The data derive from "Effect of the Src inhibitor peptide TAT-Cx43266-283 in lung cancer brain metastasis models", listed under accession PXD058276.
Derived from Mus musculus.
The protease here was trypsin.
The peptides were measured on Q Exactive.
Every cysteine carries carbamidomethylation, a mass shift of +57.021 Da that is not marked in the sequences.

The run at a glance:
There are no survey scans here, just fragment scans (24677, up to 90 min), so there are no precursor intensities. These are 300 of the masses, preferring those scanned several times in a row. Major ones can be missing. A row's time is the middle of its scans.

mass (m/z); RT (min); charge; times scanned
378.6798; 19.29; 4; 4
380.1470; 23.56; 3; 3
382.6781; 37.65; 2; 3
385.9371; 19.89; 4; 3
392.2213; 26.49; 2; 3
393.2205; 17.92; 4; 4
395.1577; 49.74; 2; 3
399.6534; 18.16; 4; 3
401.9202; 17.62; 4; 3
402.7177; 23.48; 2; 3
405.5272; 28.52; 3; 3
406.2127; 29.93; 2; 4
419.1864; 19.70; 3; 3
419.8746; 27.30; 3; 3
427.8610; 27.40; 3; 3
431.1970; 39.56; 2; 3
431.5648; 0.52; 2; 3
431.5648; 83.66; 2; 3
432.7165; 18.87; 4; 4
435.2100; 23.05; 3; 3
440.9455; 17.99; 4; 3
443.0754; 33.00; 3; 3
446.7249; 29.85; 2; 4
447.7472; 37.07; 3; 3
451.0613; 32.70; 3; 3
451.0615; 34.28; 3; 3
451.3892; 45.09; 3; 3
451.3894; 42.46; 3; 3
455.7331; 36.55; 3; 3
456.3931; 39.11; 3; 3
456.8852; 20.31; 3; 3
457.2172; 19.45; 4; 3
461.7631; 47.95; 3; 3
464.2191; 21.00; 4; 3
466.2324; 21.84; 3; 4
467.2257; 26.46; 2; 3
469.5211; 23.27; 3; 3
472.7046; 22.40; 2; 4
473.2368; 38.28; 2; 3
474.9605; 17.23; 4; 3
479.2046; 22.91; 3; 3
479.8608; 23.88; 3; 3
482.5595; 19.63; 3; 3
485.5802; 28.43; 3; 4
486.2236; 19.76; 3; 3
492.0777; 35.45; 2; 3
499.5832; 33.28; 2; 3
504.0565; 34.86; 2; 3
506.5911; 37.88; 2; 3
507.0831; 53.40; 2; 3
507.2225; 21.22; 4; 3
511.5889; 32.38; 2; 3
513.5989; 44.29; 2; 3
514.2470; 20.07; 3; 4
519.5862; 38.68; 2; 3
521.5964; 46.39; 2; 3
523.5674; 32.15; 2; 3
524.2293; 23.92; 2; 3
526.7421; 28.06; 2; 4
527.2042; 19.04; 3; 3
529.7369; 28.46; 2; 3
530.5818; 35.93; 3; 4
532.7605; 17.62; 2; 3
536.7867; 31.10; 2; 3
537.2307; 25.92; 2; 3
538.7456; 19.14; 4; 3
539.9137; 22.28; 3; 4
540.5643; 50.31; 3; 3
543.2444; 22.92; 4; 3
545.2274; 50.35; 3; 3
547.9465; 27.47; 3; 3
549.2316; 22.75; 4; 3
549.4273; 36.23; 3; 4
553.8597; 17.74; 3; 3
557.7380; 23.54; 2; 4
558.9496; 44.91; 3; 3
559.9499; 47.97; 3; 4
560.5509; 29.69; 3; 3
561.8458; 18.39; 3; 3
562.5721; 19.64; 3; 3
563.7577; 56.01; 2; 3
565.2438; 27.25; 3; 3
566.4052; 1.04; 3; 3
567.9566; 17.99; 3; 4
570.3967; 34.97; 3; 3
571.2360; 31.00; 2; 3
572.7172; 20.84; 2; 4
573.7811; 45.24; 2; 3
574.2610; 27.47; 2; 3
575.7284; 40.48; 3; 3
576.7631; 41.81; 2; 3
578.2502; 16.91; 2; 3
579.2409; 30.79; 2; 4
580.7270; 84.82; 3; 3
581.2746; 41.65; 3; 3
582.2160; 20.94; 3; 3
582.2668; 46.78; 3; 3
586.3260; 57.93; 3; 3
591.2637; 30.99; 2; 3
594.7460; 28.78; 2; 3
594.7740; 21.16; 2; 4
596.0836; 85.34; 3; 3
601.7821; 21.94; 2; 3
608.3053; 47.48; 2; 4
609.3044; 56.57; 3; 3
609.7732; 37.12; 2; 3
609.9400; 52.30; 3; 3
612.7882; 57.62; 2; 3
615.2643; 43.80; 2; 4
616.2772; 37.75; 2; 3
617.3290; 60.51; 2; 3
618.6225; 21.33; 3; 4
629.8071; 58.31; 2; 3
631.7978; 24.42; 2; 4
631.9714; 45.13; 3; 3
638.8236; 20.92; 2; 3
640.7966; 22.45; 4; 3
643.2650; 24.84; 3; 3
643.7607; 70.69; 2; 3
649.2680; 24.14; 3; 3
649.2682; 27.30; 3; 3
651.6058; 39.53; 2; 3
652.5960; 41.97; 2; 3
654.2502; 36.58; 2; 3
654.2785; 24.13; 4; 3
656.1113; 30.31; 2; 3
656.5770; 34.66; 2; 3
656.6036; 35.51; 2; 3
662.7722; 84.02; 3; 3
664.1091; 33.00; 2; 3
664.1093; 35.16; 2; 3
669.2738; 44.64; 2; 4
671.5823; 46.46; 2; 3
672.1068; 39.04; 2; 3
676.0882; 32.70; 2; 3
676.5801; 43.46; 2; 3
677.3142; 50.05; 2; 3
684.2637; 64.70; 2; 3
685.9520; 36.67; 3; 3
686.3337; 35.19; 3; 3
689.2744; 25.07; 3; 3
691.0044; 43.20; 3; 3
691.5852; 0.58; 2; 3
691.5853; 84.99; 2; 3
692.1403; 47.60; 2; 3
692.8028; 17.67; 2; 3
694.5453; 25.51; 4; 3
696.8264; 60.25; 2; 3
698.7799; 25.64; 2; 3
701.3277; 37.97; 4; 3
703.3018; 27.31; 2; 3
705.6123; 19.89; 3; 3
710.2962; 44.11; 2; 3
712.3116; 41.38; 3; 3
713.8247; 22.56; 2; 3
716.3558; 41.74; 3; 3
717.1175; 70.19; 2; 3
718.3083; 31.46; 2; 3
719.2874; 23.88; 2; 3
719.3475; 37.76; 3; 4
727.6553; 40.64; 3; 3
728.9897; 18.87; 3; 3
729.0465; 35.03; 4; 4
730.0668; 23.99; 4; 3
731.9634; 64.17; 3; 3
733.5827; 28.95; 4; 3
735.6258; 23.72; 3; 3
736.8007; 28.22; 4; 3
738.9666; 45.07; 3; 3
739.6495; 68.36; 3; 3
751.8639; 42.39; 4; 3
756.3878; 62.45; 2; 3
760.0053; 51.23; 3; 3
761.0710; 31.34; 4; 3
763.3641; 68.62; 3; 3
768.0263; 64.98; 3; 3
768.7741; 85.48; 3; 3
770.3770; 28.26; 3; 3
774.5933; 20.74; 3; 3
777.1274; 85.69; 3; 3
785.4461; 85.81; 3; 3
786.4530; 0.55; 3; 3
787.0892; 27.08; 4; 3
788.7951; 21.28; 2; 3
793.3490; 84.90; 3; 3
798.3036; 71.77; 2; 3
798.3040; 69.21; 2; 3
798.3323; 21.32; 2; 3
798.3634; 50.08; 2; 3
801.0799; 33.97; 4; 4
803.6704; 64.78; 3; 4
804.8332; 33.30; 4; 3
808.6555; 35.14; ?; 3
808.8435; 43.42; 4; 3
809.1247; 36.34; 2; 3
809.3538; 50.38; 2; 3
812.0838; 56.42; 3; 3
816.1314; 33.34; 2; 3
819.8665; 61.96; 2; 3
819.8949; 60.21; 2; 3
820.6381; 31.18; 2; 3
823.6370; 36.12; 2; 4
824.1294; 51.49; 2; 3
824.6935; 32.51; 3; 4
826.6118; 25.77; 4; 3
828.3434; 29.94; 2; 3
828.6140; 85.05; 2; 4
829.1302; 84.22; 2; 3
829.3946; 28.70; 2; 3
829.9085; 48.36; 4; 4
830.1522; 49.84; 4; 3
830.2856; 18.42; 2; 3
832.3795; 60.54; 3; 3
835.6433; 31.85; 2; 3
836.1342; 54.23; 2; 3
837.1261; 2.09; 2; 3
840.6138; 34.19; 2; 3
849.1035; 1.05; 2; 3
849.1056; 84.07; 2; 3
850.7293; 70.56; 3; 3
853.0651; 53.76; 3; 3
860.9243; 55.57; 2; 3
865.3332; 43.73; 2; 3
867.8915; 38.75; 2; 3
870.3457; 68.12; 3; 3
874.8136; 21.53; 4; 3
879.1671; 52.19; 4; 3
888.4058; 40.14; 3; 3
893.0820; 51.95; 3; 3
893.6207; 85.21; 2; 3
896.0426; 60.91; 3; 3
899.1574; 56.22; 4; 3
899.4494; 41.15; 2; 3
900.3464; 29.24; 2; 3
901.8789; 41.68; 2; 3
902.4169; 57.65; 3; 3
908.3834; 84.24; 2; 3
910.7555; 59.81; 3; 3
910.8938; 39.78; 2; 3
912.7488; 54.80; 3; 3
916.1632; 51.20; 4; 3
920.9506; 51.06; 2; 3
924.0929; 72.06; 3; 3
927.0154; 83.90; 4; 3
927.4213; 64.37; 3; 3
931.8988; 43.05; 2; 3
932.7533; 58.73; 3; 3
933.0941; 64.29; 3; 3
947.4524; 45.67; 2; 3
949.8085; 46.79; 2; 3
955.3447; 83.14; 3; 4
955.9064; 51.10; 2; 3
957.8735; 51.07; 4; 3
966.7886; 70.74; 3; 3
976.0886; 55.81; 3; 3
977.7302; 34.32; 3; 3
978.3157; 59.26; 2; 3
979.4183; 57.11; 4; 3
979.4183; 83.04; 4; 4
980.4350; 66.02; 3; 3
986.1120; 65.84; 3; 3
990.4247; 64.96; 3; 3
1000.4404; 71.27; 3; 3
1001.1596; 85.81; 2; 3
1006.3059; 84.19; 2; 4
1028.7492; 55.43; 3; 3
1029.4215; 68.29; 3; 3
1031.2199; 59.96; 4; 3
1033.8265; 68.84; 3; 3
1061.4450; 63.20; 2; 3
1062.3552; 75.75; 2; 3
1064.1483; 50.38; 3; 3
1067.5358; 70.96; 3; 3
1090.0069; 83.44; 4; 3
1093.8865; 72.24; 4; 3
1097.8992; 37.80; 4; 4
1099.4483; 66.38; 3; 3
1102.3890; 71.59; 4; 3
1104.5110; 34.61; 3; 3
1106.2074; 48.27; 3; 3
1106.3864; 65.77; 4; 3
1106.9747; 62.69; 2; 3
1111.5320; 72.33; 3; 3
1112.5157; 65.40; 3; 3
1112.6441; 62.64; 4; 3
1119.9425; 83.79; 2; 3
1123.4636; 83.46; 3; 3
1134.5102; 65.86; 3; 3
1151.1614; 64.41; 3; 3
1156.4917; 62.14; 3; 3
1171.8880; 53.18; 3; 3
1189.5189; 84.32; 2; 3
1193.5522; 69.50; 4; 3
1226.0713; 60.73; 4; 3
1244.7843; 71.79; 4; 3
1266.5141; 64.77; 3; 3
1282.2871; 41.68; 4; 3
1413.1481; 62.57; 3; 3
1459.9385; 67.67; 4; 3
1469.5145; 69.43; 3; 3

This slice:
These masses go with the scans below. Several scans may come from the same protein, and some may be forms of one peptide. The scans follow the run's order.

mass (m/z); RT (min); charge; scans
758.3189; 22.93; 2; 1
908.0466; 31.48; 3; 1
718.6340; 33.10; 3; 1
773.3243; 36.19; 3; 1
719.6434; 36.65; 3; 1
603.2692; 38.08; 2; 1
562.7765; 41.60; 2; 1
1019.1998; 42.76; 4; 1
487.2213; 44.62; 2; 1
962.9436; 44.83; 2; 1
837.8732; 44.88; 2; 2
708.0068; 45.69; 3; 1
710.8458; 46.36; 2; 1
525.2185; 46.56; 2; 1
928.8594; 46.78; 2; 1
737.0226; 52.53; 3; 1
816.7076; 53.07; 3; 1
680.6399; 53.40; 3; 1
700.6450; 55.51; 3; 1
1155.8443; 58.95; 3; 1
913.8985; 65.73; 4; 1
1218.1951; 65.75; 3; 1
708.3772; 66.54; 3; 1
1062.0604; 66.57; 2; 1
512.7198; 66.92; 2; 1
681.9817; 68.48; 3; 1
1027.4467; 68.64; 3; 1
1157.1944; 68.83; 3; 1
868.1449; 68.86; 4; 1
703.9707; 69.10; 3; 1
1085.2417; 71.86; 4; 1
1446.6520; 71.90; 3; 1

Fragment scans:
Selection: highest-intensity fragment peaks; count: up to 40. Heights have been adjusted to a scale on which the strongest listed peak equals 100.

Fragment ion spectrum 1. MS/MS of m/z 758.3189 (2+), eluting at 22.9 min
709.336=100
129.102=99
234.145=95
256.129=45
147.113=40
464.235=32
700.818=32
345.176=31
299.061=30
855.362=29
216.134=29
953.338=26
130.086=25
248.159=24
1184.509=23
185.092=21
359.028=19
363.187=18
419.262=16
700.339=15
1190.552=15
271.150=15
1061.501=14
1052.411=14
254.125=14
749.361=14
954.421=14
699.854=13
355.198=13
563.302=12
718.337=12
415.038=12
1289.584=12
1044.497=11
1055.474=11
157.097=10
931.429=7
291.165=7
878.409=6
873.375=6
Putative peptide: NRS(ph)AEEGEVTESK
Confidence in the match: almost certain
Ions assigned: y1-H2O = 129.102, y1-NH3 = 130.086, y1 = 147.113, y2-H2O = 216.134, y2 = 234.145, b2-NH3 = 254.125, b2 = 271.150, y3-H2O = 345.176, y3 = 363.187, y4 = 464.235, y5 = 563.302, prec-H3PO4++ = 709.336, y7 = 749.361, b8-H3PO4 = 855.362, y8 = 878.409, b8 = 953.338, b9-H3PO4 = 954.421, b9 = 1052.411, b10-H3PO4 = 1055.474, b11-H3PO4 = 1184.509

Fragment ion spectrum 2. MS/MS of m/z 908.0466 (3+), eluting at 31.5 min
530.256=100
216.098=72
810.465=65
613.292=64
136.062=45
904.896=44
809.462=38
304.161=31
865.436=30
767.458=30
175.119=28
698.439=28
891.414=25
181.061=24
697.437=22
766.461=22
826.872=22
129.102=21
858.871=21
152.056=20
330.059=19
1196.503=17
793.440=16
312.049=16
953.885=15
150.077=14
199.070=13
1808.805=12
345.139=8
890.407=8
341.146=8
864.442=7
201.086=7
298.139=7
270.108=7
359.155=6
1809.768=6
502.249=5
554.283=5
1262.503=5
Putative peptide: SQEGTAEIPAECQEEHSKT(ph)PEER
Confidence in the match: highly likely
Ions assigned: y1 = 175.119, b2-NH3 = 199.070, int. AE = 201.086, b2 = 216.098, int. PAE = 298.139, y2 = 304.161, b3 = 345.139, int. EGTA = 359.155, y4 = 530.256, y5-H3PO4 = 613.292, y15-H3PO4++ = 904.896, y15++ = 953.885

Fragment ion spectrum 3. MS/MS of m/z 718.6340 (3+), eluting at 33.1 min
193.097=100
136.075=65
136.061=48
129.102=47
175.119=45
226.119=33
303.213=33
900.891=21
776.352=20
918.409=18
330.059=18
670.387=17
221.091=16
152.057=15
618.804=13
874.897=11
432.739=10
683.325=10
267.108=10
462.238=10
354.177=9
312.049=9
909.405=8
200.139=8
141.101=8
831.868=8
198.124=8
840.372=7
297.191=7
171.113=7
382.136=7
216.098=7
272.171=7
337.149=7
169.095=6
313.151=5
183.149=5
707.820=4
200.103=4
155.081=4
Putative peptide: GYSS(ph)QDAEEQDREFEKR
Confidence in the match: more likely than not
Alternatives: GYS(ph)SQDAEEQDREFEKR [less likely]
Ions assigned (first sequence): immonium Y = 136.075, y1 = 175.119, a2 = 193.097, b2 = 221.091, y2 = 303.213, y6++ = 432.739, y9++ = 618.804, y10++ = 683.325, y12++ = 776.352, y13-NH3++ = 831.868, y13++ = 840.372, y14-H3PO4++ = 874.897, y15-H3PO4++ = 918.409

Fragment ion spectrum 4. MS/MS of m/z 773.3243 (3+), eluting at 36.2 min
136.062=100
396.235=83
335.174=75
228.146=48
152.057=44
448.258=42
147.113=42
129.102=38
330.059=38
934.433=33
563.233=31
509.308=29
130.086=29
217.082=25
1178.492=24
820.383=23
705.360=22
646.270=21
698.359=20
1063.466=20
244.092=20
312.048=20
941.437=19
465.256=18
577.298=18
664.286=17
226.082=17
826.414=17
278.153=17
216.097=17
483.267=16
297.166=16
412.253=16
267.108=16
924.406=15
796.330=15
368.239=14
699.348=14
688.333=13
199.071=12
Putative peptide: RAS(ph)VSTNQDTDENDQELGMK
Confidence in the match: almost certain
Ions assigned: y1-H2O = 129.102, y1-NH3 = 130.086, y1 = 147.113, int. DT-H2O = 199.071, int. TN = 216.097, int. DT = 217.082, b2 = 228.146, int. QD = 244.092, y2 = 278.153, b3-H3PO4 = 297.166, y3 = 335.174, b4-H3PO4 = 396.235, y4 = 448.258, b5-H3PO4 = 483.267, b5-H2O = 563.233, y5 = 577.298, b6-H2O = 664.286, y6-NH3 = 688.333, b7-H3PO4 = 698.359, y6 = 705.360, b7 = 796.330, y7 = 820.383, b8-H3PO4 = 826.414, b8 = 924.406, y8 = 934.433, b9-H3PO4 = 941.437, y9 = 1063.466, y10 = 1178.492

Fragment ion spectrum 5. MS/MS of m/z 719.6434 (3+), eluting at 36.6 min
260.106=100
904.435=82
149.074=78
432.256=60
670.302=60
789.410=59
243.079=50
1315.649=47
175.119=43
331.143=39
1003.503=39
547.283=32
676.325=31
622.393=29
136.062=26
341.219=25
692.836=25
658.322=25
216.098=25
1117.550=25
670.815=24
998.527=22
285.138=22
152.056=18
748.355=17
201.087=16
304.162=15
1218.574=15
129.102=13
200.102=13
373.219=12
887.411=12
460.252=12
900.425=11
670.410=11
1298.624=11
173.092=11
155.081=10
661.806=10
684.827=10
Putative peptide: MQAESQS(ph)PTNVDLEDKER
Confidence in the match: almost certain
Ions assigned: int. AE-CO = 173.092, y1 = 175.119, int. QA = 200.102, int. AE = 201.087, int. SQ = 216.098, b2-NH3 = 243.079, b2 = 260.106, y2 = 304.162, b3 = 331.143, y3 = 432.256, y4 = 547.283, y11++ = 658.322, y5 = 676.325, y12-H3PO4++ = 692.836, y6 = 789.410, y7-NH3 = 887.411, y16-H3PO4++ = 900.425, y7 = 904.435, y8 = 1003.503, y9 = 1117.550, y11-NH3 = 1298.624, y11 = 1315.649

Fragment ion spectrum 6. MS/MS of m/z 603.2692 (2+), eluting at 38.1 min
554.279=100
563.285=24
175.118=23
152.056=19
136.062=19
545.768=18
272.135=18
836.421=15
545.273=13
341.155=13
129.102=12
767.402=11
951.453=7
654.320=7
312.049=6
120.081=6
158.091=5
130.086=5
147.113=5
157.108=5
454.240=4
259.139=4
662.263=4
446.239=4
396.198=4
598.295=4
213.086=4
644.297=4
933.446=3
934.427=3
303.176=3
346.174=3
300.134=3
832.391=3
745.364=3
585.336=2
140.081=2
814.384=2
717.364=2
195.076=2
Putative peptide: RDS(ph)LGSFSTR
Confidence in the match: almost certain
Ions assigned: immonium F = 120.081, y1-H2O = 157.108, y1-NH3 = 158.091, y1 = 175.118, y2-NH3 = 259.139, b2 = 272.135, b3-H3PO4 = 341.155, y3-NH3 = 346.174, b4-H3PO4 = 454.240, prec-H3PO4++ = 554.279, b6-H3PO4 = 598.295, y6 = 654.320, b7-H3PO4 = 745.364, y7 = 767.402, b8-H3PO4 = 832.391, y8-H3PO4 = 836.421, b9-H3PO4 = 933.446, y9-H3PO4 = 951.453

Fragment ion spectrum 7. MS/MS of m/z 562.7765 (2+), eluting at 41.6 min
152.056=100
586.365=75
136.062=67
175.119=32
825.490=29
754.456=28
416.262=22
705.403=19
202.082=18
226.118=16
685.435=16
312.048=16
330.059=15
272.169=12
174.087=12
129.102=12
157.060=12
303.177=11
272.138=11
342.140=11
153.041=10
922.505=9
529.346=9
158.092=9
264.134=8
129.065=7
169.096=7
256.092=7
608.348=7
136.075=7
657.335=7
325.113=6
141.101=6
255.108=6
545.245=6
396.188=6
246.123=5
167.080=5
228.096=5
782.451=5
Putative peptide: NSAS(ph)VGIIQR
Confidence in the match: almost certain
Ions assigned: y1-NH3 = 158.092, a2 = 174.087, y1 = 175.119, b2 = 202.082, b3-H2O = 255.108, b3-NH3 = 256.092, y2 = 303.177, b4-H3PO4 = 342.140, y3 = 416.262, y4 = 529.346, y5 = 586.365, y6 = 685.435, y7-H3PO4 = 754.456, y8-H3PO4 = 825.490

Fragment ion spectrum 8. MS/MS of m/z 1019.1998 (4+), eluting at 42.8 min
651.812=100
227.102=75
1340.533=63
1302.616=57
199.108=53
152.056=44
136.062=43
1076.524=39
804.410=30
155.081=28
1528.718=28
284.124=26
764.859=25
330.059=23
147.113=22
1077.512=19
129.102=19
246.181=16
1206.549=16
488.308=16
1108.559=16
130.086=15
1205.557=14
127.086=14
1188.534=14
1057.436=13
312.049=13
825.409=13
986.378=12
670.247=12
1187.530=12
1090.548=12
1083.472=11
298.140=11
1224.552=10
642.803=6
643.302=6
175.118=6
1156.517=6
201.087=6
Putative peptide: GPEASTQGSHGDTDPGLTGSKDS(ph)PSVPEPEGSQSNDELVK
Confidence in the match: about even
Alternatives: GPEASTQGSHGDTDPGLTGS(ph)KDSPSVPEPEGSQSNDELVK [less likely]; GPEASTQGSHGDTDPGLTGSKDSPS(ph)VPEPEGSQSNDELVK [less likely]; GPEASTQGSHGDTDPGLT(ph)GSKDSPSVPEPEGSQSNDELVK [less likely]
Ions assigned (first sequence): a2 = 127.086, y1-H2O = 129.102, y1-NH3 = 130.086, y1 = 147.113, b2 = 155.081, int. PE-CO = 199.108, int. EA = 201.087, int. PE = 227.102, y2 = 246.181, b3 = 284.124, int. PEA = 298.140, y4 = 488.308, y12-H2O++ = 642.803, y12-NH3++ = 643.302, y12++ = 651.812, y14++ = 764.859, y7 = 804.410, y10 = 1076.524, y11-NH3 = 1188.534, y11 = 1205.557, b26-H3PO4++ = 1224.552, y12 = 1302.616, b14 = 1340.533, y14 = 1528.718

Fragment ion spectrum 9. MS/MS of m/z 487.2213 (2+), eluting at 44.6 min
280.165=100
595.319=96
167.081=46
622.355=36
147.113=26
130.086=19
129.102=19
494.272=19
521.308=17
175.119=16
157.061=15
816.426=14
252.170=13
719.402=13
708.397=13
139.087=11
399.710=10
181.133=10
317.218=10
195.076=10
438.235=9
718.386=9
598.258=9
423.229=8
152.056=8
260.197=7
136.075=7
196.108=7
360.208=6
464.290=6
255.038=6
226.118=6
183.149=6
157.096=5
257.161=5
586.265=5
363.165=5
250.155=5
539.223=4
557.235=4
Putative peptide: SS(ph)PTGFGIK
Confidence in the match: more likely than not
Alternatives: S(ph)SPTGFGIK [less likely]
Ions assigned (first sequence): y1-H2O = 129.102, y1-NH3 = 130.086, y1 = 147.113, b2-H3PO4 = 157.061, b2 = 255.038, y2 = 260.197, y3 = 317.218, y7++ = 360.208, int. TGFG = 363.165, prec-H3PO4++ = 438.235, y4 = 464.290, y5 = 521.308, y6 = 622.355, y7 = 719.402

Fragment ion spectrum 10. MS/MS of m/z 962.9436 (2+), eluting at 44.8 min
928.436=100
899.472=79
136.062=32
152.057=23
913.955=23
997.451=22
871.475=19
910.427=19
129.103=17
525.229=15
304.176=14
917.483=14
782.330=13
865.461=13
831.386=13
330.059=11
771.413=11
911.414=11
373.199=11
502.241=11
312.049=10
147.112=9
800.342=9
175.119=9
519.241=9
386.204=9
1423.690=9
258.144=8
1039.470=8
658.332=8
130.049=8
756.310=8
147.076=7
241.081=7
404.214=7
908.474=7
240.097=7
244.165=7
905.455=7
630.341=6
Putative peptide: RFS(ph)EGVLQPPSQDQEK
Confidence in the match: almost certain
Ions assigned: y1-H2O = 129.103, y1 = 147.112, y2-H2O = 258.144, b2 = 304.176, b3-H3PO4 = 373.199, y3-H2O = 386.204, y3 = 404.214, b4-H3PO4 = 502.241, y4 = 519.241, int. PPSQD = 525.229, b6-H3PO4 = 658.332, b6 = 756.310, b7-H3PO4 = 771.413, y7 = 831.386, b8-H3PO4 = 899.472, y8-H2O = 910.427, y8-NH3 = 911.414, prec-H3PO4++ = 913.955, y8 = 928.436, b8 = 997.451, y9-NH3 = 1039.470, b13-H3PO4 = 1423.690

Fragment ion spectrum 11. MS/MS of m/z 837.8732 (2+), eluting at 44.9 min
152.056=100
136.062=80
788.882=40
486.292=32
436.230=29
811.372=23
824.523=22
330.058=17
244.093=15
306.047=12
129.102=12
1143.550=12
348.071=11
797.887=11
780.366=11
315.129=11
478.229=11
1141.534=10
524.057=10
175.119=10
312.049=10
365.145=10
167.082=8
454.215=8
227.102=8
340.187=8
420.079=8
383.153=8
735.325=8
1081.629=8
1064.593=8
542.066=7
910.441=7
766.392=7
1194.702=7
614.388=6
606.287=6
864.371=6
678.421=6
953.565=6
Putative peptide: NRNS(ph)NVVPYDFNR
Confidence in the match: highly likely
Ions assigned: y1 = 175.119, b6++ = 383.153, y3 = 436.230, b4-H3PO4 = 454.215, b7-H3PO4 = 766.392, prec-H3PO4++ = 788.882, y6 = 811.372, b7 = 864.371, y7 = 910.441, b10-H3PO4 = 1141.534

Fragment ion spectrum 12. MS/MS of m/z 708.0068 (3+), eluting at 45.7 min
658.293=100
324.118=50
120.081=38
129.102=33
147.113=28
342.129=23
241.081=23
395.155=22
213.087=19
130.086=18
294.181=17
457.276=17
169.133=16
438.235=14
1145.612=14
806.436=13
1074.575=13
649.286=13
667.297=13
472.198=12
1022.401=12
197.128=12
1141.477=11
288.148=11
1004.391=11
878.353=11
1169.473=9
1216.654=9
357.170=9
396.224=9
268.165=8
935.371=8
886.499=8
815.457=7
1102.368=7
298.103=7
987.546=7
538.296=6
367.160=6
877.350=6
Putative peptide: (ac)-S(ph)ETAPVAQAASTATEKPAAAK
Confidence in the match: more likely than not
Alternatives: (ac)-SET(ph)APVAQAASTATEKPAAAK [less likely]
Ions assigned (first sequence): y1-H2O = 129.102, y1-NH3 = 130.086, y1 = 147.113, b2-H3PO4 = 241.081, int. APV = 268.165, b3-H3PO4 = 342.129, int. PVAQ = 396.224, y5 = 457.276, int. PVAQAA = 538.296, y17++ = 806.436, y8 = 815.457, y9 = 886.499, y10 = 987.546, y11 = 1074.575, y12 = 1145.612, y13 = 1216.654

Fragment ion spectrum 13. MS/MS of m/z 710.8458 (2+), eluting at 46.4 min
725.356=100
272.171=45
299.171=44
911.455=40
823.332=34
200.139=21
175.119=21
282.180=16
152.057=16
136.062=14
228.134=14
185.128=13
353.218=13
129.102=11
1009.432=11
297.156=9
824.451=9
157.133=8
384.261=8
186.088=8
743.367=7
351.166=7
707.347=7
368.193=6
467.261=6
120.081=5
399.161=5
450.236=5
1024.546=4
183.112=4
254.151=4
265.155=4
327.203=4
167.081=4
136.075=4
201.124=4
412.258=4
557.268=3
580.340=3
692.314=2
Putative peptide: LANISVPASES(ph)PR
Confidence in the match: highly likely
Alternatives: LANISVPAS(ph)ESPR [less likely]
Ions assigned (first sequence): a2 = 157.133, y1 = 175.119, int. IS-H2O = 183.112, b2 = 185.128, int. AN = 186.088, int. NI-CO = 200.139, int. IS = 201.124, int. NI = 228.134, y2 = 272.171, b3 = 299.171, a4 = 384.261, b4 = 412.258, y5-H3PO4 = 557.268, b6-H2O = 580.340, y7-H3PO4 = 725.356, y7 = 823.332, y9-H3PO4 = 911.455, y9 = 1009.432, y10-H3PO4 = 1024.546

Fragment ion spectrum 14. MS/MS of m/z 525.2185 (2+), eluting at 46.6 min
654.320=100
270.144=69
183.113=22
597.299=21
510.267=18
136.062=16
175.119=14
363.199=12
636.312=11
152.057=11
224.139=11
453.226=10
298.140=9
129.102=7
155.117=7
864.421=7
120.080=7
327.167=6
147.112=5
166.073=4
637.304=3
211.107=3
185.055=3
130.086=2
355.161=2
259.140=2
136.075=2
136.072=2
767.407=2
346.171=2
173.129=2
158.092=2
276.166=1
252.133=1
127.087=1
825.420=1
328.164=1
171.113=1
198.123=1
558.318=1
Relative to scan 6, the neutral mass is about 156.10 Da lighter. The peaks in common include scan 6's y1, y6 and y7.
Putative peptide: DS(ph)LGSFSTR
Confidence in the match: almost certain
Ions assigned: immonium F = 120.080, y1-NH3 = 158.092, int. LG = 171.113, y1 = 175.119, b2-H3PO4 = 185.055, y2-NH3 = 259.140, y2 = 276.166, b3-H3PO4 = 298.140, y3-NH3 = 346.171, b4-H3PO4 = 355.161, y3 = 363.199, y4 = 510.267, y5 = 597.299, y6-H2O = 636.312, y6 = 654.320, y7 = 767.407

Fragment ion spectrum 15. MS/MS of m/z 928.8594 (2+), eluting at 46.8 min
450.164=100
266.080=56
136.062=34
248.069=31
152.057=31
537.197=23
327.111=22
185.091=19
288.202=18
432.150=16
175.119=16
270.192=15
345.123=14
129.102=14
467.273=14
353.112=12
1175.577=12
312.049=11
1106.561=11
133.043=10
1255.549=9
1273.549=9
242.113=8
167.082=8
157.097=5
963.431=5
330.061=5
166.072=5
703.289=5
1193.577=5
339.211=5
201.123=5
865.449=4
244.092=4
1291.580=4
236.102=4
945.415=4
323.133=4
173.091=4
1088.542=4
Putative peptide: RLS(ph)QSS(ph)LESATSPSCS
Confidence in the match: less likely
Alternatives: RLS(ph)QS(ph)SLESATSPSCS [less likely]; RLS(ph)QSSLES(ph)ATSPSCS [less likely]; RLS(ph)QSSLESATS(ph)PSCS [less likely]
Ions assigned (first sequence): immonium C(cam) = 133.043, int. SP-CO = 157.097, int. SP-H2O = 167.082, int. AT = 173.091, int. SP = 185.091, y2-H2O = 248.069, y2 = 266.080, b2 = 270.192, int. PSC-H2O = 327.111, b3-H3PO4 = 339.211, int. PSC = 345.123, y3 = 353.112, y4-H2O = 432.150, y4 = 450.164, b4-H3PO4 = 467.273, y5 = 537.197, b8-H3PO4 = 963.431

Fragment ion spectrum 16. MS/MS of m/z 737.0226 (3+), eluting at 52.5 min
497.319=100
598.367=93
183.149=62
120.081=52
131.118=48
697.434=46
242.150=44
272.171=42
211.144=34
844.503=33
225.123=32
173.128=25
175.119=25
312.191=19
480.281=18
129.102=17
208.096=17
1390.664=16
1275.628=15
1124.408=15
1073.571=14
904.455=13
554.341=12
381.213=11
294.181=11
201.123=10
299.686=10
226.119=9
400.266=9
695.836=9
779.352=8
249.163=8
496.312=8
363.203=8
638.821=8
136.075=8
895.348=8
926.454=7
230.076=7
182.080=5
Putative peptide: LQPLTS(ph)VDSDNDFVTPKPR
Confidence in the match: about even
Alternatives: LQPLT(ph)SVDSDNDFVTPKPR [about even]
Ions assigned (first sequence): immonium F = 120.081, int. VT-CO = 173.128, y1 = 175.119, int. PL-CO = 183.149, int. VT = 201.123, int. PL = 211.144, b2-NH3 = 225.123, int. QP = 226.119, int. DN = 230.076, b2 = 242.150, y4++ = 249.163, y2 = 272.171, int. PLT-H2O = 294.181, y5++ = 299.686, int. PLT = 312.191, y3 = 400.266, y4 = 497.319, y5 = 598.367, y12++ = 695.836, y6 = 697.434, y7 = 844.503, y9 = 1073.571, y11 = 1275.628, y12 = 1390.664

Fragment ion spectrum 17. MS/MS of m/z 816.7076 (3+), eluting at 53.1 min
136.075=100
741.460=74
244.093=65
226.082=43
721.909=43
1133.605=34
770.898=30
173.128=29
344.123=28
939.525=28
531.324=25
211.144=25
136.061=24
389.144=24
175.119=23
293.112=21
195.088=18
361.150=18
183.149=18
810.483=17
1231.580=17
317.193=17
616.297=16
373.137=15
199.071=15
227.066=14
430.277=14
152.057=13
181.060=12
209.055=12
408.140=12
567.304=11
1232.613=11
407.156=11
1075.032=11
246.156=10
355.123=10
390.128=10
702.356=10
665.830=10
Putative peptide: ENYEDQEPLVGHES(ph)PITLAAR
Confidence in the match: almost certain
Ions assigned: immonium Y = 136.075, y1 = 175.119, int. PL-CO = 183.149, int. GH = 195.088, int. PL = 211.144, b2-H2O = 226.082, b2-NH3 = 227.066, b2 = 244.093, y2 = 246.156, int. YE = 293.112, y3 = 317.193, int. EDQ-H2O = 355.123, int. EDQ = 373.137, b3-H2O = 389.144, b3-NH3 = 390.128, b3 = 407.156, int. YED = 408.140, y4 = 430.277, y5 = 531.324, y11-H3PO4++ = 567.304, y11++ = 616.297, y12++ = 665.830, y14-H3PO4++ = 721.909, y7 = 741.460, y14++ = 770.898, y8-H3PO4 = 810.483, y9-H3PO4 = 939.525, y11-H3PO4 = 1133.605, y11 = 1231.580

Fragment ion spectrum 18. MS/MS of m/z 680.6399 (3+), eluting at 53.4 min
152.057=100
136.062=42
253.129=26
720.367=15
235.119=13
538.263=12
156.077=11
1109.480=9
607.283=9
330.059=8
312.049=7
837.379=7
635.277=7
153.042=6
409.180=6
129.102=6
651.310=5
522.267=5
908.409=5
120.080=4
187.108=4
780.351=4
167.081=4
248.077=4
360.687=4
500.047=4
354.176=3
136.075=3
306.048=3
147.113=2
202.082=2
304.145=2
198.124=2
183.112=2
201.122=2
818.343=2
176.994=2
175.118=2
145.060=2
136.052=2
Putative peptide: DVGHLEEGASGGLLS(ph)PSTPH
Confidence in the match: almost certain
Ions assigned: y1 = 156.077, a2 = 187.108, int. SGG = 202.082, y2-H2O = 235.119, y2 = 253.129, y6-H3PO4++ = 304.145, y3 = 354.176, y7-H3PO4++ = 360.687, b4 = 409.180, b5 = 522.267, y5 = 538.263, y6-H3PO4 = 607.283, b6 = 651.310, y7-H3PO4 = 720.367, b7 = 780.351, y7 = 818.343, b8 = 837.379, b9 = 908.409, b12 = 1109.480

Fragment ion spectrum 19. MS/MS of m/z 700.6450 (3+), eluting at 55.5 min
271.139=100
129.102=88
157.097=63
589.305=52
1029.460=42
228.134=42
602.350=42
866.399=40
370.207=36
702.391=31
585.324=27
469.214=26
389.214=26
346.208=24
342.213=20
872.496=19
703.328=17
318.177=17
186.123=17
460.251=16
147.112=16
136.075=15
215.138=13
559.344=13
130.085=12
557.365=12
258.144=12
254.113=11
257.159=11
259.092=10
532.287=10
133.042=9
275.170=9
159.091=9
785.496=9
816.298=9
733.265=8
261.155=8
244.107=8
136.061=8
Putative peptide: DRQS(ph)PSTCSEGLLGWAQK
Confidence in the match: highly likely
Ions assigned: y1-H2O = 129.102, y1-NH3 = 130.085, immonium C(cam) = 133.042, y1 = 147.112, immonium W = 159.091, y2-H2O = 257.159, y2-NH3 = 258.144, y2 = 275.170, y3 = 346.208, b4-H3PO4 = 469.214, y4 = 532.287, y5 = 589.305, y6 = 702.391, b6-H2O = 733.265, y8 = 872.496

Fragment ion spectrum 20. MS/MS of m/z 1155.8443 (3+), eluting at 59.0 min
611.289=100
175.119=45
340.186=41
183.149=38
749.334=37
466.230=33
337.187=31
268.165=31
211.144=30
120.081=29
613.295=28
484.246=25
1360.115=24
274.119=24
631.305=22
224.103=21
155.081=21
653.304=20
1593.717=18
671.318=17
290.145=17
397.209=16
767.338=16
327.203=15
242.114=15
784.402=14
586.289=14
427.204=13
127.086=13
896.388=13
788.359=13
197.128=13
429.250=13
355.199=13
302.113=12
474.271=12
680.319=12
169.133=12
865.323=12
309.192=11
Putative peptide: FSGPLEPVACGSVISEGSPLTEQEESS(ph)PSHDR
Confidence in the match: highly likely
Ions assigned: immonium F = 120.081, y1 = 175.119, int. SGP-H2O = 224.103, int. SGP = 242.114, int. GPL = 268.165, b3-H2O = 274.119, y2 = 290.145, int. PLE = 340.186, int. SGPL = 355.199, int. GPLE = 397.209, y3 = 427.204, y5 = 611.289, b6-H2O = 613.295, b6 = 631.305, y7-H3PO4 = 767.338, y7 = 865.323, y8-H3PO4 = 896.388, y14-H3PO4 = 1593.717

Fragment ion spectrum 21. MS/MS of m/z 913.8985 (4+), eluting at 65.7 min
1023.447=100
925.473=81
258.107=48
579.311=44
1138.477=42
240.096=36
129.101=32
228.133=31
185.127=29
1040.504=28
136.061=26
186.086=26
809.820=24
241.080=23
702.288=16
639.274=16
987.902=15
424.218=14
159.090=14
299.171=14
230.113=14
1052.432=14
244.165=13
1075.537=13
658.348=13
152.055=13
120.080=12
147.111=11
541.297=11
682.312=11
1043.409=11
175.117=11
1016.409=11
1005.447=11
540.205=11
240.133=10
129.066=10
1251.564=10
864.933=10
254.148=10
Putative peptide: EDAEKENAEKDEDDVEQELANLDPTWVES(ph)PK
Confidence in the match: highly likely
Ions assigned: y1-H2O = 129.101, y1 = 147.111, immonium W = 159.090, int. LA = 185.127, int. NA = 186.086, int. NL = 228.133, int. EQ-CO = 230.113, int. EQ-H2O = 240.096, y2 = 244.165, int. EQ = 258.107, int. LAN = 299.171, y4 = 540.205, y5-H3PO4 = 541.297, y5 = 639.274, b6 = 702.288, b14++ = 809.820, y8-H3PO4 = 925.473, b17++ = 987.902, b26+++ = 1005.447, b9 = 1016.409, y8 = 1023.447, y9-H3PO4 = 1040.504, b18-H2O++ = 1043.409, b18++ = 1052.432, y9 = 1138.477, y10 = 1251.564

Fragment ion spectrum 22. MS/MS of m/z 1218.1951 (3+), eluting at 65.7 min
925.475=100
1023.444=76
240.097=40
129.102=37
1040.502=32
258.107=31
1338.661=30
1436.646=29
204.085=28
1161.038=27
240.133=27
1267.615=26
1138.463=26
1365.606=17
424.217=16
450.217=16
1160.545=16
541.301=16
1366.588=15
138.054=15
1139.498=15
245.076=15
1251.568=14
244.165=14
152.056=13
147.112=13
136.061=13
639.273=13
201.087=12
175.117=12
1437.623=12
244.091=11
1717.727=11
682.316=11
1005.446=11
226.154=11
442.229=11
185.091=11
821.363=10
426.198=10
The same neutral mass as scan 21, in a different charge state and at about the same time. Recurring here: scan 21's y1, y2, y5, y8, y9 and y10.
Putative peptide: EDAEKENAEKDEDDVEQELANLDPTWVES(ph)PK
Confidence in the match: highly likely
Ions assigned: y1-H2O = 129.102, y1 = 147.112, int. AE = 201.087, y2-H2O = 226.154, int. EQ-H2O = 240.097, int. EN = 244.091, y2 = 244.165, b2 = 245.076, int. EQ = 258.107, y4-H3PO4 = 442.229, y5-H3PO4 = 541.301, y5 = 639.273, y8-H3PO4 = 925.475, y8-H2O = 1005.446, y8 = 1023.444, y9-H3PO4 = 1040.502, y9 = 1138.463, y10 = 1251.568, y11-H3PO4 = 1267.615, y12-H3PO4 = 1338.661, y11 = 1365.606, y12 = 1436.646, b15 = 1717.727

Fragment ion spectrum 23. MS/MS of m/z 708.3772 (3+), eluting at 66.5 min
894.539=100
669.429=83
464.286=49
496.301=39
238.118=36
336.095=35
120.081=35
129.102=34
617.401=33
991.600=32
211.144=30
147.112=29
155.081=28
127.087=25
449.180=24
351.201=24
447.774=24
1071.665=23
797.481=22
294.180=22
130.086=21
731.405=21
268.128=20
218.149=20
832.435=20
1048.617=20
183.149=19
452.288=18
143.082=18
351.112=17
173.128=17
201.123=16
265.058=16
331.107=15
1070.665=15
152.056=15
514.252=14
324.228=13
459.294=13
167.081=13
Putative peptide: S(ph)PALLPSTVEGPPGAPLLQAK
Confidence in the match: almost certain
Ions assigned: int. GP-CO = 127.087, y1-H2O = 129.102, y1-NH3 = 130.086, y1 = 147.112, int. GP = 155.081, b2-H3PO4 = 167.081, int. LP-CO = 183.149, y2-NH3 = 201.123, int. LP = 211.144, y2 = 218.149, b3-H3PO4 = 238.118, b2 = 265.058, int. LLP = 324.228, b3 = 336.095, b4-H3PO4 = 351.201, y9++ = 447.774, b4 = 449.180, int. PLLQ = 452.288, y4 = 459.294, b5-H3PO4 = 464.286, y10++ = 496.301, int. PSTVE = 514.252, y6 = 669.429, y8 = 797.481, y9 = 894.539, y10 = 991.600, y11 = 1048.617

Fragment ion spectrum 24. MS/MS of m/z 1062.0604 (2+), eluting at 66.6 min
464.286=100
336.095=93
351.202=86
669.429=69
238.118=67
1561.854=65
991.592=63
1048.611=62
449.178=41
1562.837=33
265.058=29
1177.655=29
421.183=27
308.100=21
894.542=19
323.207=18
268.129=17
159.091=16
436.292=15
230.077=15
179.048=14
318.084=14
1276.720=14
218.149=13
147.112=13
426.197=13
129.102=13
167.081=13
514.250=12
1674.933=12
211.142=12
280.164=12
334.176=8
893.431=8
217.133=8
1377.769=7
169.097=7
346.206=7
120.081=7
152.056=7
The same neutral mass as scan 23, in a different charge state and at about the same time. Recurring here: scan 23's b3, b4, y1, y2, y6, y9, y10 and y11.
Putative peptide: S(ph)PALLPSTVEGPPGAPLLQAK
Confidence in the match: almost certain
Ions assigned: y1-H2O = 129.102, y1 = 147.112, b2-H3PO4 = 167.081, int. PA = 169.097, int. LP = 211.142, y2 = 218.149, b3-H3PO4 = 238.118, b2 = 265.058, a3 = 308.100, b3-H2O = 318.084, b3 = 336.095, y3 = 346.206, b4-H3PO4 = 351.202, a4 = 421.183, b4 = 449.178, b5-H3PO4 = 464.286, int. PSTVE = 514.250, y6 = 669.429, y9 = 894.542, y10 = 991.592, y11 = 1048.611, y12 = 1177.655, y13 = 1276.720, y14 = 1377.769, y16 = 1561.854, y17 = 1674.933

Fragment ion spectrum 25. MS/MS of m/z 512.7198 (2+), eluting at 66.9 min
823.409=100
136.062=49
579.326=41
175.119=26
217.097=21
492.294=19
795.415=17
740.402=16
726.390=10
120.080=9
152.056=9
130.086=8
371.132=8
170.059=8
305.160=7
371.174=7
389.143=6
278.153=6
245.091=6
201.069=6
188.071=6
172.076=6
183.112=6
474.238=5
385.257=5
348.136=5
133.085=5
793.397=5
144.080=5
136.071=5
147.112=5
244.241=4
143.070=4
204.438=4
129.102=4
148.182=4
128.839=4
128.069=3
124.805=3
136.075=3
Putative peptide: MS(ph)FSGIFR
Confidence in the match: almost certain
Ions assigned: immonium F = 120.080, y1 = 175.119, b2-H3PO4 = 201.069, y2-NH3 = 305.160, b3-H3PO4 = 348.136, y4 = 492.294, y5 = 579.326, y6 = 726.390, y7-H3PO4 = 795.415

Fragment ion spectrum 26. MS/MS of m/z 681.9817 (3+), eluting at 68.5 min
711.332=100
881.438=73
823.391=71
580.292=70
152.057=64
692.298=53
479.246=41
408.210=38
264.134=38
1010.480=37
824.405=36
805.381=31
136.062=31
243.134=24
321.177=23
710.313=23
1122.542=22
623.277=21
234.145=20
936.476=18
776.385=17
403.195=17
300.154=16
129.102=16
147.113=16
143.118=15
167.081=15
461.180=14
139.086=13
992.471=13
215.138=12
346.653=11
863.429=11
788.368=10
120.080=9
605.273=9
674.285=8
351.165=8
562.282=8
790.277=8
Putative peptide: S(ph)PPSGSQSLLEGIMTASSSK
Confidence in the match: highly likely
Ions assigned: y1-H2O = 129.102, y1 = 147.113, b2-H3PO4 = 167.081, int. LE-CO = 215.138, y2 = 234.145, int. LE = 243.134, b3-H3PO4 = 264.134, int. LEG = 300.154, y3 = 321.177, b4-H3PO4 = 351.165, y4 = 408.210, y5 = 479.246, y11++ = 562.282, y6 = 580.292, b7-H3PO4 = 623.277, b8-H3PO4 = 710.313, y7 = 711.332, b8-H2O = 790.277, b9-H3PO4 = 823.391, y9-H2O = 863.429, y9 = 881.438, b10-H3PO4 = 936.476, y10-H2O = 992.471, y10 = 1010.480, b12-H3PO4 = 1122.542

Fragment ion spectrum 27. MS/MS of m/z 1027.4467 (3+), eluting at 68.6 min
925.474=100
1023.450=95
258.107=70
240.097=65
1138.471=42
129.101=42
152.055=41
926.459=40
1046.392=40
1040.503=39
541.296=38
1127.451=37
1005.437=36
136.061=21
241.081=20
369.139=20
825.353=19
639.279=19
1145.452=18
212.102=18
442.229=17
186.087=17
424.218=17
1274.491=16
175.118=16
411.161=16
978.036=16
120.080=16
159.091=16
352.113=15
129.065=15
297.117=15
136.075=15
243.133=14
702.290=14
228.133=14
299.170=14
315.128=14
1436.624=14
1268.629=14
Against scan 22, the neutral mass is about 572.25 Da lighter. The peaks in common include scan 22's y5, y8, y9 and y12.
Putative peptide: ENAEKDEDDVEQELANLDPTWVES(ph)PK
Confidence in the match: highly likely
Ions assigned: y1-H2O = 129.101, immonium W = 159.091, int. NA = 186.087, int. NL = 228.133, int. EQ-H2O = 240.097, int. EL = 243.133, int. EQ = 258.107, b3-H2O = 297.117, int. LAN = 299.170, b3 = 315.128, y3 = 411.161, y4-H3PO4 = 442.229, y5-H3PO4 = 541.296, y5 = 639.279, y6 = 825.353, y8-H3PO4 = 925.474, y8-H2O = 1005.437, y8 = 1023.450, y9-H3PO4 = 1040.503, b9 = 1046.392, b10-H2O = 1127.451, y9 = 1138.471, b10 = 1145.452, b11 = 1274.491, y12 = 1436.624

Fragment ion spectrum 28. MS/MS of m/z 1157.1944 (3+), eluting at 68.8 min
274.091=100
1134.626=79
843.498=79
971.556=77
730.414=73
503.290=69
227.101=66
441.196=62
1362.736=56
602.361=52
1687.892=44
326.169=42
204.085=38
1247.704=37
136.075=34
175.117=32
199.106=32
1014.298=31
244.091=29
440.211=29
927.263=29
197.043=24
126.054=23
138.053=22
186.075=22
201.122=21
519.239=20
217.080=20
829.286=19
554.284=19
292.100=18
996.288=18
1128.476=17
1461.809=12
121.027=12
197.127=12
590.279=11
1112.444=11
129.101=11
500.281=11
Putative peptide: KGS(ph)DDDGGDSPVQDIDTPEVDLYQLQVNTLR
Confidence in the match: highly likely
Ions assigned: immonium Y = 136.075, y1 = 175.117, int. PV = 197.127, int. TP = 199.106, int. DT = 217.080, int. PE = 227.101, int. QD = 244.091, int. PEV = 326.169, int. PVQD = 440.211, int. PEVD = 441.196, y4 = 503.290, y5 = 602.361, y6 = 730.414, b9-H3PO4 = 829.286, y7 = 843.498, b9 = 927.263, y8 = 971.556, b10-H2O = 996.288, b10 = 1014.298, b12-H3PO4 = 1112.444, y9 = 1134.626, y10 = 1247.704, y11 = 1362.736, y12 = 1461.809, y14 = 1687.892

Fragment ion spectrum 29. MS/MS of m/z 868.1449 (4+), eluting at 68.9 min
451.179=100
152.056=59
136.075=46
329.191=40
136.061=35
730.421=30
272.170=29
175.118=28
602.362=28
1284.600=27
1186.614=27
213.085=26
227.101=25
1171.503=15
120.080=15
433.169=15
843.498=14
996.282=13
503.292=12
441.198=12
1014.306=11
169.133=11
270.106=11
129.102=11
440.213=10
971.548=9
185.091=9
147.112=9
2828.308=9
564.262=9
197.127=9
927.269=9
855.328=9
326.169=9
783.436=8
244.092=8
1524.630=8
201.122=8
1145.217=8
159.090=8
The same neutral mass as scan 28, at another charge and at about the same time. Recurring here: scan 28's b9, b10, y1, y4, y5, y6, y7 and y8.
Putative peptide: KGS(ph)DDDGGDSPVQDIDTPEVDLYQLQVNTLR
Confidence in the match: highly likely
Alternatives: KGSDDDGGDS(ph)PVQDIDTPEVDLYQLQVNTLR [less likely]
Ions assigned (first sequence): immonium Y = 136.075, y1 = 175.118, int. PEV = 326.169, int. PVQD = 440.213, int. PEVD = 441.198, y4 = 503.292, y5 = 602.362, y6 = 730.421, y7 = 843.498, b9 = 927.269, y8 = 971.548, b10-H2O = 996.282, b10 = 1014.306

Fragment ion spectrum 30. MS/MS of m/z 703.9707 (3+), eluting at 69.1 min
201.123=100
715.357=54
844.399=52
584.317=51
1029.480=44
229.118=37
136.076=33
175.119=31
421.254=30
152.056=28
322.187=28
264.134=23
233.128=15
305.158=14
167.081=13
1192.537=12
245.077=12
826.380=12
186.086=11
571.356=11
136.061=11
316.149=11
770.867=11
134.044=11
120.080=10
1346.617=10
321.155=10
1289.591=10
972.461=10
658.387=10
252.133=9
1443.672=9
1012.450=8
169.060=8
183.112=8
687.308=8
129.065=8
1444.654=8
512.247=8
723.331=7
Putative peptide: DLSSS(ph)PPGPYGQEMYVFR
Confidence in the match: more likely than not
Alternatives: DLSS(ph)SPPGPYGQEMYVFR [less likely]
Ions assigned (first sequence): immonium F = 120.080, immonium Y = 136.076, y1 = 175.119, int. GQ = 186.086, a2 = 201.123, b2 = 229.118, int. PPG = 252.133, y2-NH3 = 305.158, b3 = 316.149, y2 = 322.187, y3 = 421.254, int. PPGPY = 512.247, y4 = 584.317, y5 = 715.357, b8-H3PO4 = 723.331, y13++ = 770.867, y6 = 844.399, y7 = 972.461, y8-NH3 = 1012.450, y8 = 1029.480, y9 = 1192.537, y10 = 1289.591, y11 = 1346.617, y12 = 1443.672

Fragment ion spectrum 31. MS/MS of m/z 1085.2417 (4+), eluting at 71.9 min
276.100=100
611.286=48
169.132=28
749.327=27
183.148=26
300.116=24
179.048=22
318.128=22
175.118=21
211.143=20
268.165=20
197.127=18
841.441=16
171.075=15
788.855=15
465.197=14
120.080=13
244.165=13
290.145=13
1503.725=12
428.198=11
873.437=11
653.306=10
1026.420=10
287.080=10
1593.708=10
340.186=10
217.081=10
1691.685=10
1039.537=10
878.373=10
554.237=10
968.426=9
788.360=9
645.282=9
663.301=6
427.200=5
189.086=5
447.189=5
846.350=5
Compared with scan 20, the neutral mass is about 872.43 Da heavier. The peaks in common include scan 20's y1, y2, y3 and y5. Moved by the same mass: scan 20's b6 to 1503.725 (b14 here).
Putative peptide: TSEFPTPLFSGPLEPVACGSVISEGSPLTEQEESS(ph)PSHDR
Confidence in the match: more likely than not
Alternatives: TSEFPTPLFSGPLEPVACGSVISEGSPLTEQEES(ph)SPSHDR [less likely]
Ions assigned (first sequence): immonium F = 120.080, b2-H2O = 171.075, y1 = 175.118, b2 = 189.086, int. GPL = 268.165, y2 = 290.145, b3-H2O = 300.116, b3 = 318.128, int. PLE = 340.186, y3 = 427.200, int. PVAC = 428.198, b4-H2O = 447.189, b4 = 465.197, y5 = 611.286, b6-H2O = 645.282, b6 = 663.301, y14++ = 846.350, b8 = 873.437, y18++ = 1026.420, b14 = 1503.725, y14-H3PO4 = 1593.708, y14 = 1691.685

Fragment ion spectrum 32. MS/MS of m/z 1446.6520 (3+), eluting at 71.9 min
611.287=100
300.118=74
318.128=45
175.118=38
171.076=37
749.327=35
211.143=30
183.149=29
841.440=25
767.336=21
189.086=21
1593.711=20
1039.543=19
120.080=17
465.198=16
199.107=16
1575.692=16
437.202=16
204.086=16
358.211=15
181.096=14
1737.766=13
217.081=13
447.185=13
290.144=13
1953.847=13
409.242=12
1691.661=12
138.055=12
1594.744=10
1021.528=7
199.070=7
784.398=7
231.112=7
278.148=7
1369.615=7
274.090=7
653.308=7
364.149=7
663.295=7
Relative to scan 20, the neutral mass is about 872.42 Da heavier. Shared peaks include that scan's y1, y2 and y5.
Putative peptide: TSEFPTPLFSGPLEPVACGSVISEGSPLTEQEESS(ph)PSHDR
Confidence in the match: more likely than not
Alternatives: TSEFPTPLFSGPLEPVACGSVISEGSPLTEQEES(ph)SPSHDR [less likely]
Ions assigned (first sequence): immonium F = 120.080, b2-H2O = 171.076, y1 = 175.118, int. PT-H2O = 181.096, int. PL-CO = 183.149, b2 = 189.086, int. SE-H2O = 199.070, int. PT = 199.107, int. PL = 211.143, int. SE = 217.081, y2 = 290.144, b3-H2O = 300.118, b3 = 318.128, int. PLF = 358.211, int. SEF = 364.149, int. PTPL = 409.242, a4 = 437.202, b4-H2O = 447.185, b4 = 465.198, y5 = 611.287, b6 = 663.295, y7-H3PO4 = 767.336, y14-H3PO4 = 1593.711, y16-H3PO4 = 1737.766, y18-H3PO4 = 1953.847

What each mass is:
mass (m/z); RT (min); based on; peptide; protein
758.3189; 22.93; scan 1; NRS(ph)AEEGEVTESK; Tnks1bp1
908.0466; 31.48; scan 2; SQEGTAEIPAECQEEHSKT(ph)PEER; Tnks1bp1
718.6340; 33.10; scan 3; GYSS(ph)QDAEEQDREFEKR (site uncertain); Tnks1bp1
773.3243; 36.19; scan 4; RAS(ph)VSTNQDTDENDQELGMK; Tnks1bp1
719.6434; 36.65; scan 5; MQAESQS(ph)PTNVDLEDKER; Tnks1bp1
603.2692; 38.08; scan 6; RDS(ph)LGSFSTR; Tnks1bp1
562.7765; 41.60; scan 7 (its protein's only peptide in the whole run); NSAS(ph)VGIIQR; Gpat3 (rests on one peptide)
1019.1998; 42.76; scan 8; GPEASTQGSHGDTDPGLTGSKDS(ph)PSVPEPEGSQSNDELVK (site uncertain); Ncapd2
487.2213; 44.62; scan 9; SS(ph)PTGFGIK (site uncertain); Zc3hav1
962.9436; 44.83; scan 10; RFS(ph)EGVLQPPSQDQEK; Tnks1bp1
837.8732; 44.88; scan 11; NRNS(ph)NVVPYDFNR; Ptprc
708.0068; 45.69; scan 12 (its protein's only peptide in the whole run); (ac)-S(ph)ETAPVAQAASTATEKPAAAK (site uncertain); H1-1 (rests on one peptide)
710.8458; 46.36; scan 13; LANISVPASES(ph)PR (site uncertain); Tnks1bp1
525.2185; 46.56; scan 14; DS(ph)LGSFSTR; Tnks1bp1
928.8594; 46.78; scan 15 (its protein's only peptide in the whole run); RLS(ph)QSS(ph)LESATSPSCS (site uncertain); Rims3 (rests on one peptide)
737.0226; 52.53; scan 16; LQPLTS(ph)VDSDNDFVTPKPR (site uncertain); Ncapd2
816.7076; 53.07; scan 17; ENYEDQEPLVGHES(ph)PITLAAR; Tnks1bp1
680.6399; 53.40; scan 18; DVGHLEEGASGGLLS(ph)PSTPH; Tnks1bp1
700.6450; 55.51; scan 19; DRQS(ph)PSTCSEGLLGWAQK; Tnks1bp1
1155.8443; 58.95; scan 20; FSGPLEPVACGSVISEGSPLTEQEESS(ph)PSHDR; Srpk2
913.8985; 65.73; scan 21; EDAEKENAEKDEDDVEQELANLDPTWVES(ph)PK; Srpk2
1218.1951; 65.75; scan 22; EDAEKENAEKDEDDVEQELANLDPTWVES(ph)PK; Srpk2
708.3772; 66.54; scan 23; S(ph)PALLPSTVEGPPGAPLLQAK; Tnks1bp1
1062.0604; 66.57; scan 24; S(ph)PALLPSTVEGPPGAPLLQAK; Tnks1bp1
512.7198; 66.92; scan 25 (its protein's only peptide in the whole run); MS(ph)FSGIFR; Prkag2 (rests on one peptide)
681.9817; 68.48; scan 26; S(ph)PPSGSQSLLEGIMTASSSK; Tnks1bp1
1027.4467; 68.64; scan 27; ENAEKDEDDVEQELANLDPTWVES(ph)PK; Srpk2
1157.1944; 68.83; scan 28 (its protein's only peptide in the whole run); KGS(ph)DDDGGDSPVQDIDTPEVDLYQLQVNTLR; Sap30 (rests on one peptide)
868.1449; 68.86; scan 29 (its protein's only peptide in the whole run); KGS(ph)DDDGGDSPVQDIDTPEVDLYQLQVNTLR (site uncertain); Sap30 (rests on one peptide)
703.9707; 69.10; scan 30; DLSSS(ph)PPGPYGQEMYVFR (site uncertain); Prkab2
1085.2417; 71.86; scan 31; TSEFPTPLFSGPLEPVACGSVISEGSPLTEQEESS(ph)PSHDR (site uncertain); Srpk2
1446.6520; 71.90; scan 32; TSEFPTPLFSGPLEPVACGSVISEGSPLTEQEESS(ph)PSHDR (site uncertain); Srpk2

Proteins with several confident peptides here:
- Scans 1, 2, 3, 4, 5, 6, 10, 13, 14, 17, 18, 19, 23, 24 and 26: 14 peptides of 182 kDa tankyrase-1-binding protein (Tnks1bp1, P58871). These scans cover residues 220-242, 290-302, 427-442, 568-609, 710-727, 864-873, 885-904, 909-925, 1008-1027, 1057-1074, 1437-1456 and 1655-1667 of its 1720 residues.
- Scans 8 and 16: 2 peptides of Condensin complex subunit 1 (Ncapd2, A0A0R4J0H7). These scans cover residues 567-606 and 1315-1333 of its 1392 residues.
- Scans 20, 21, 22, 27, 31 and 32: 4 peptides of SRSF protein kinase 2 (Srpk2, O54781). These scans cover residues 350-380 and 443-482 of its 681 residues.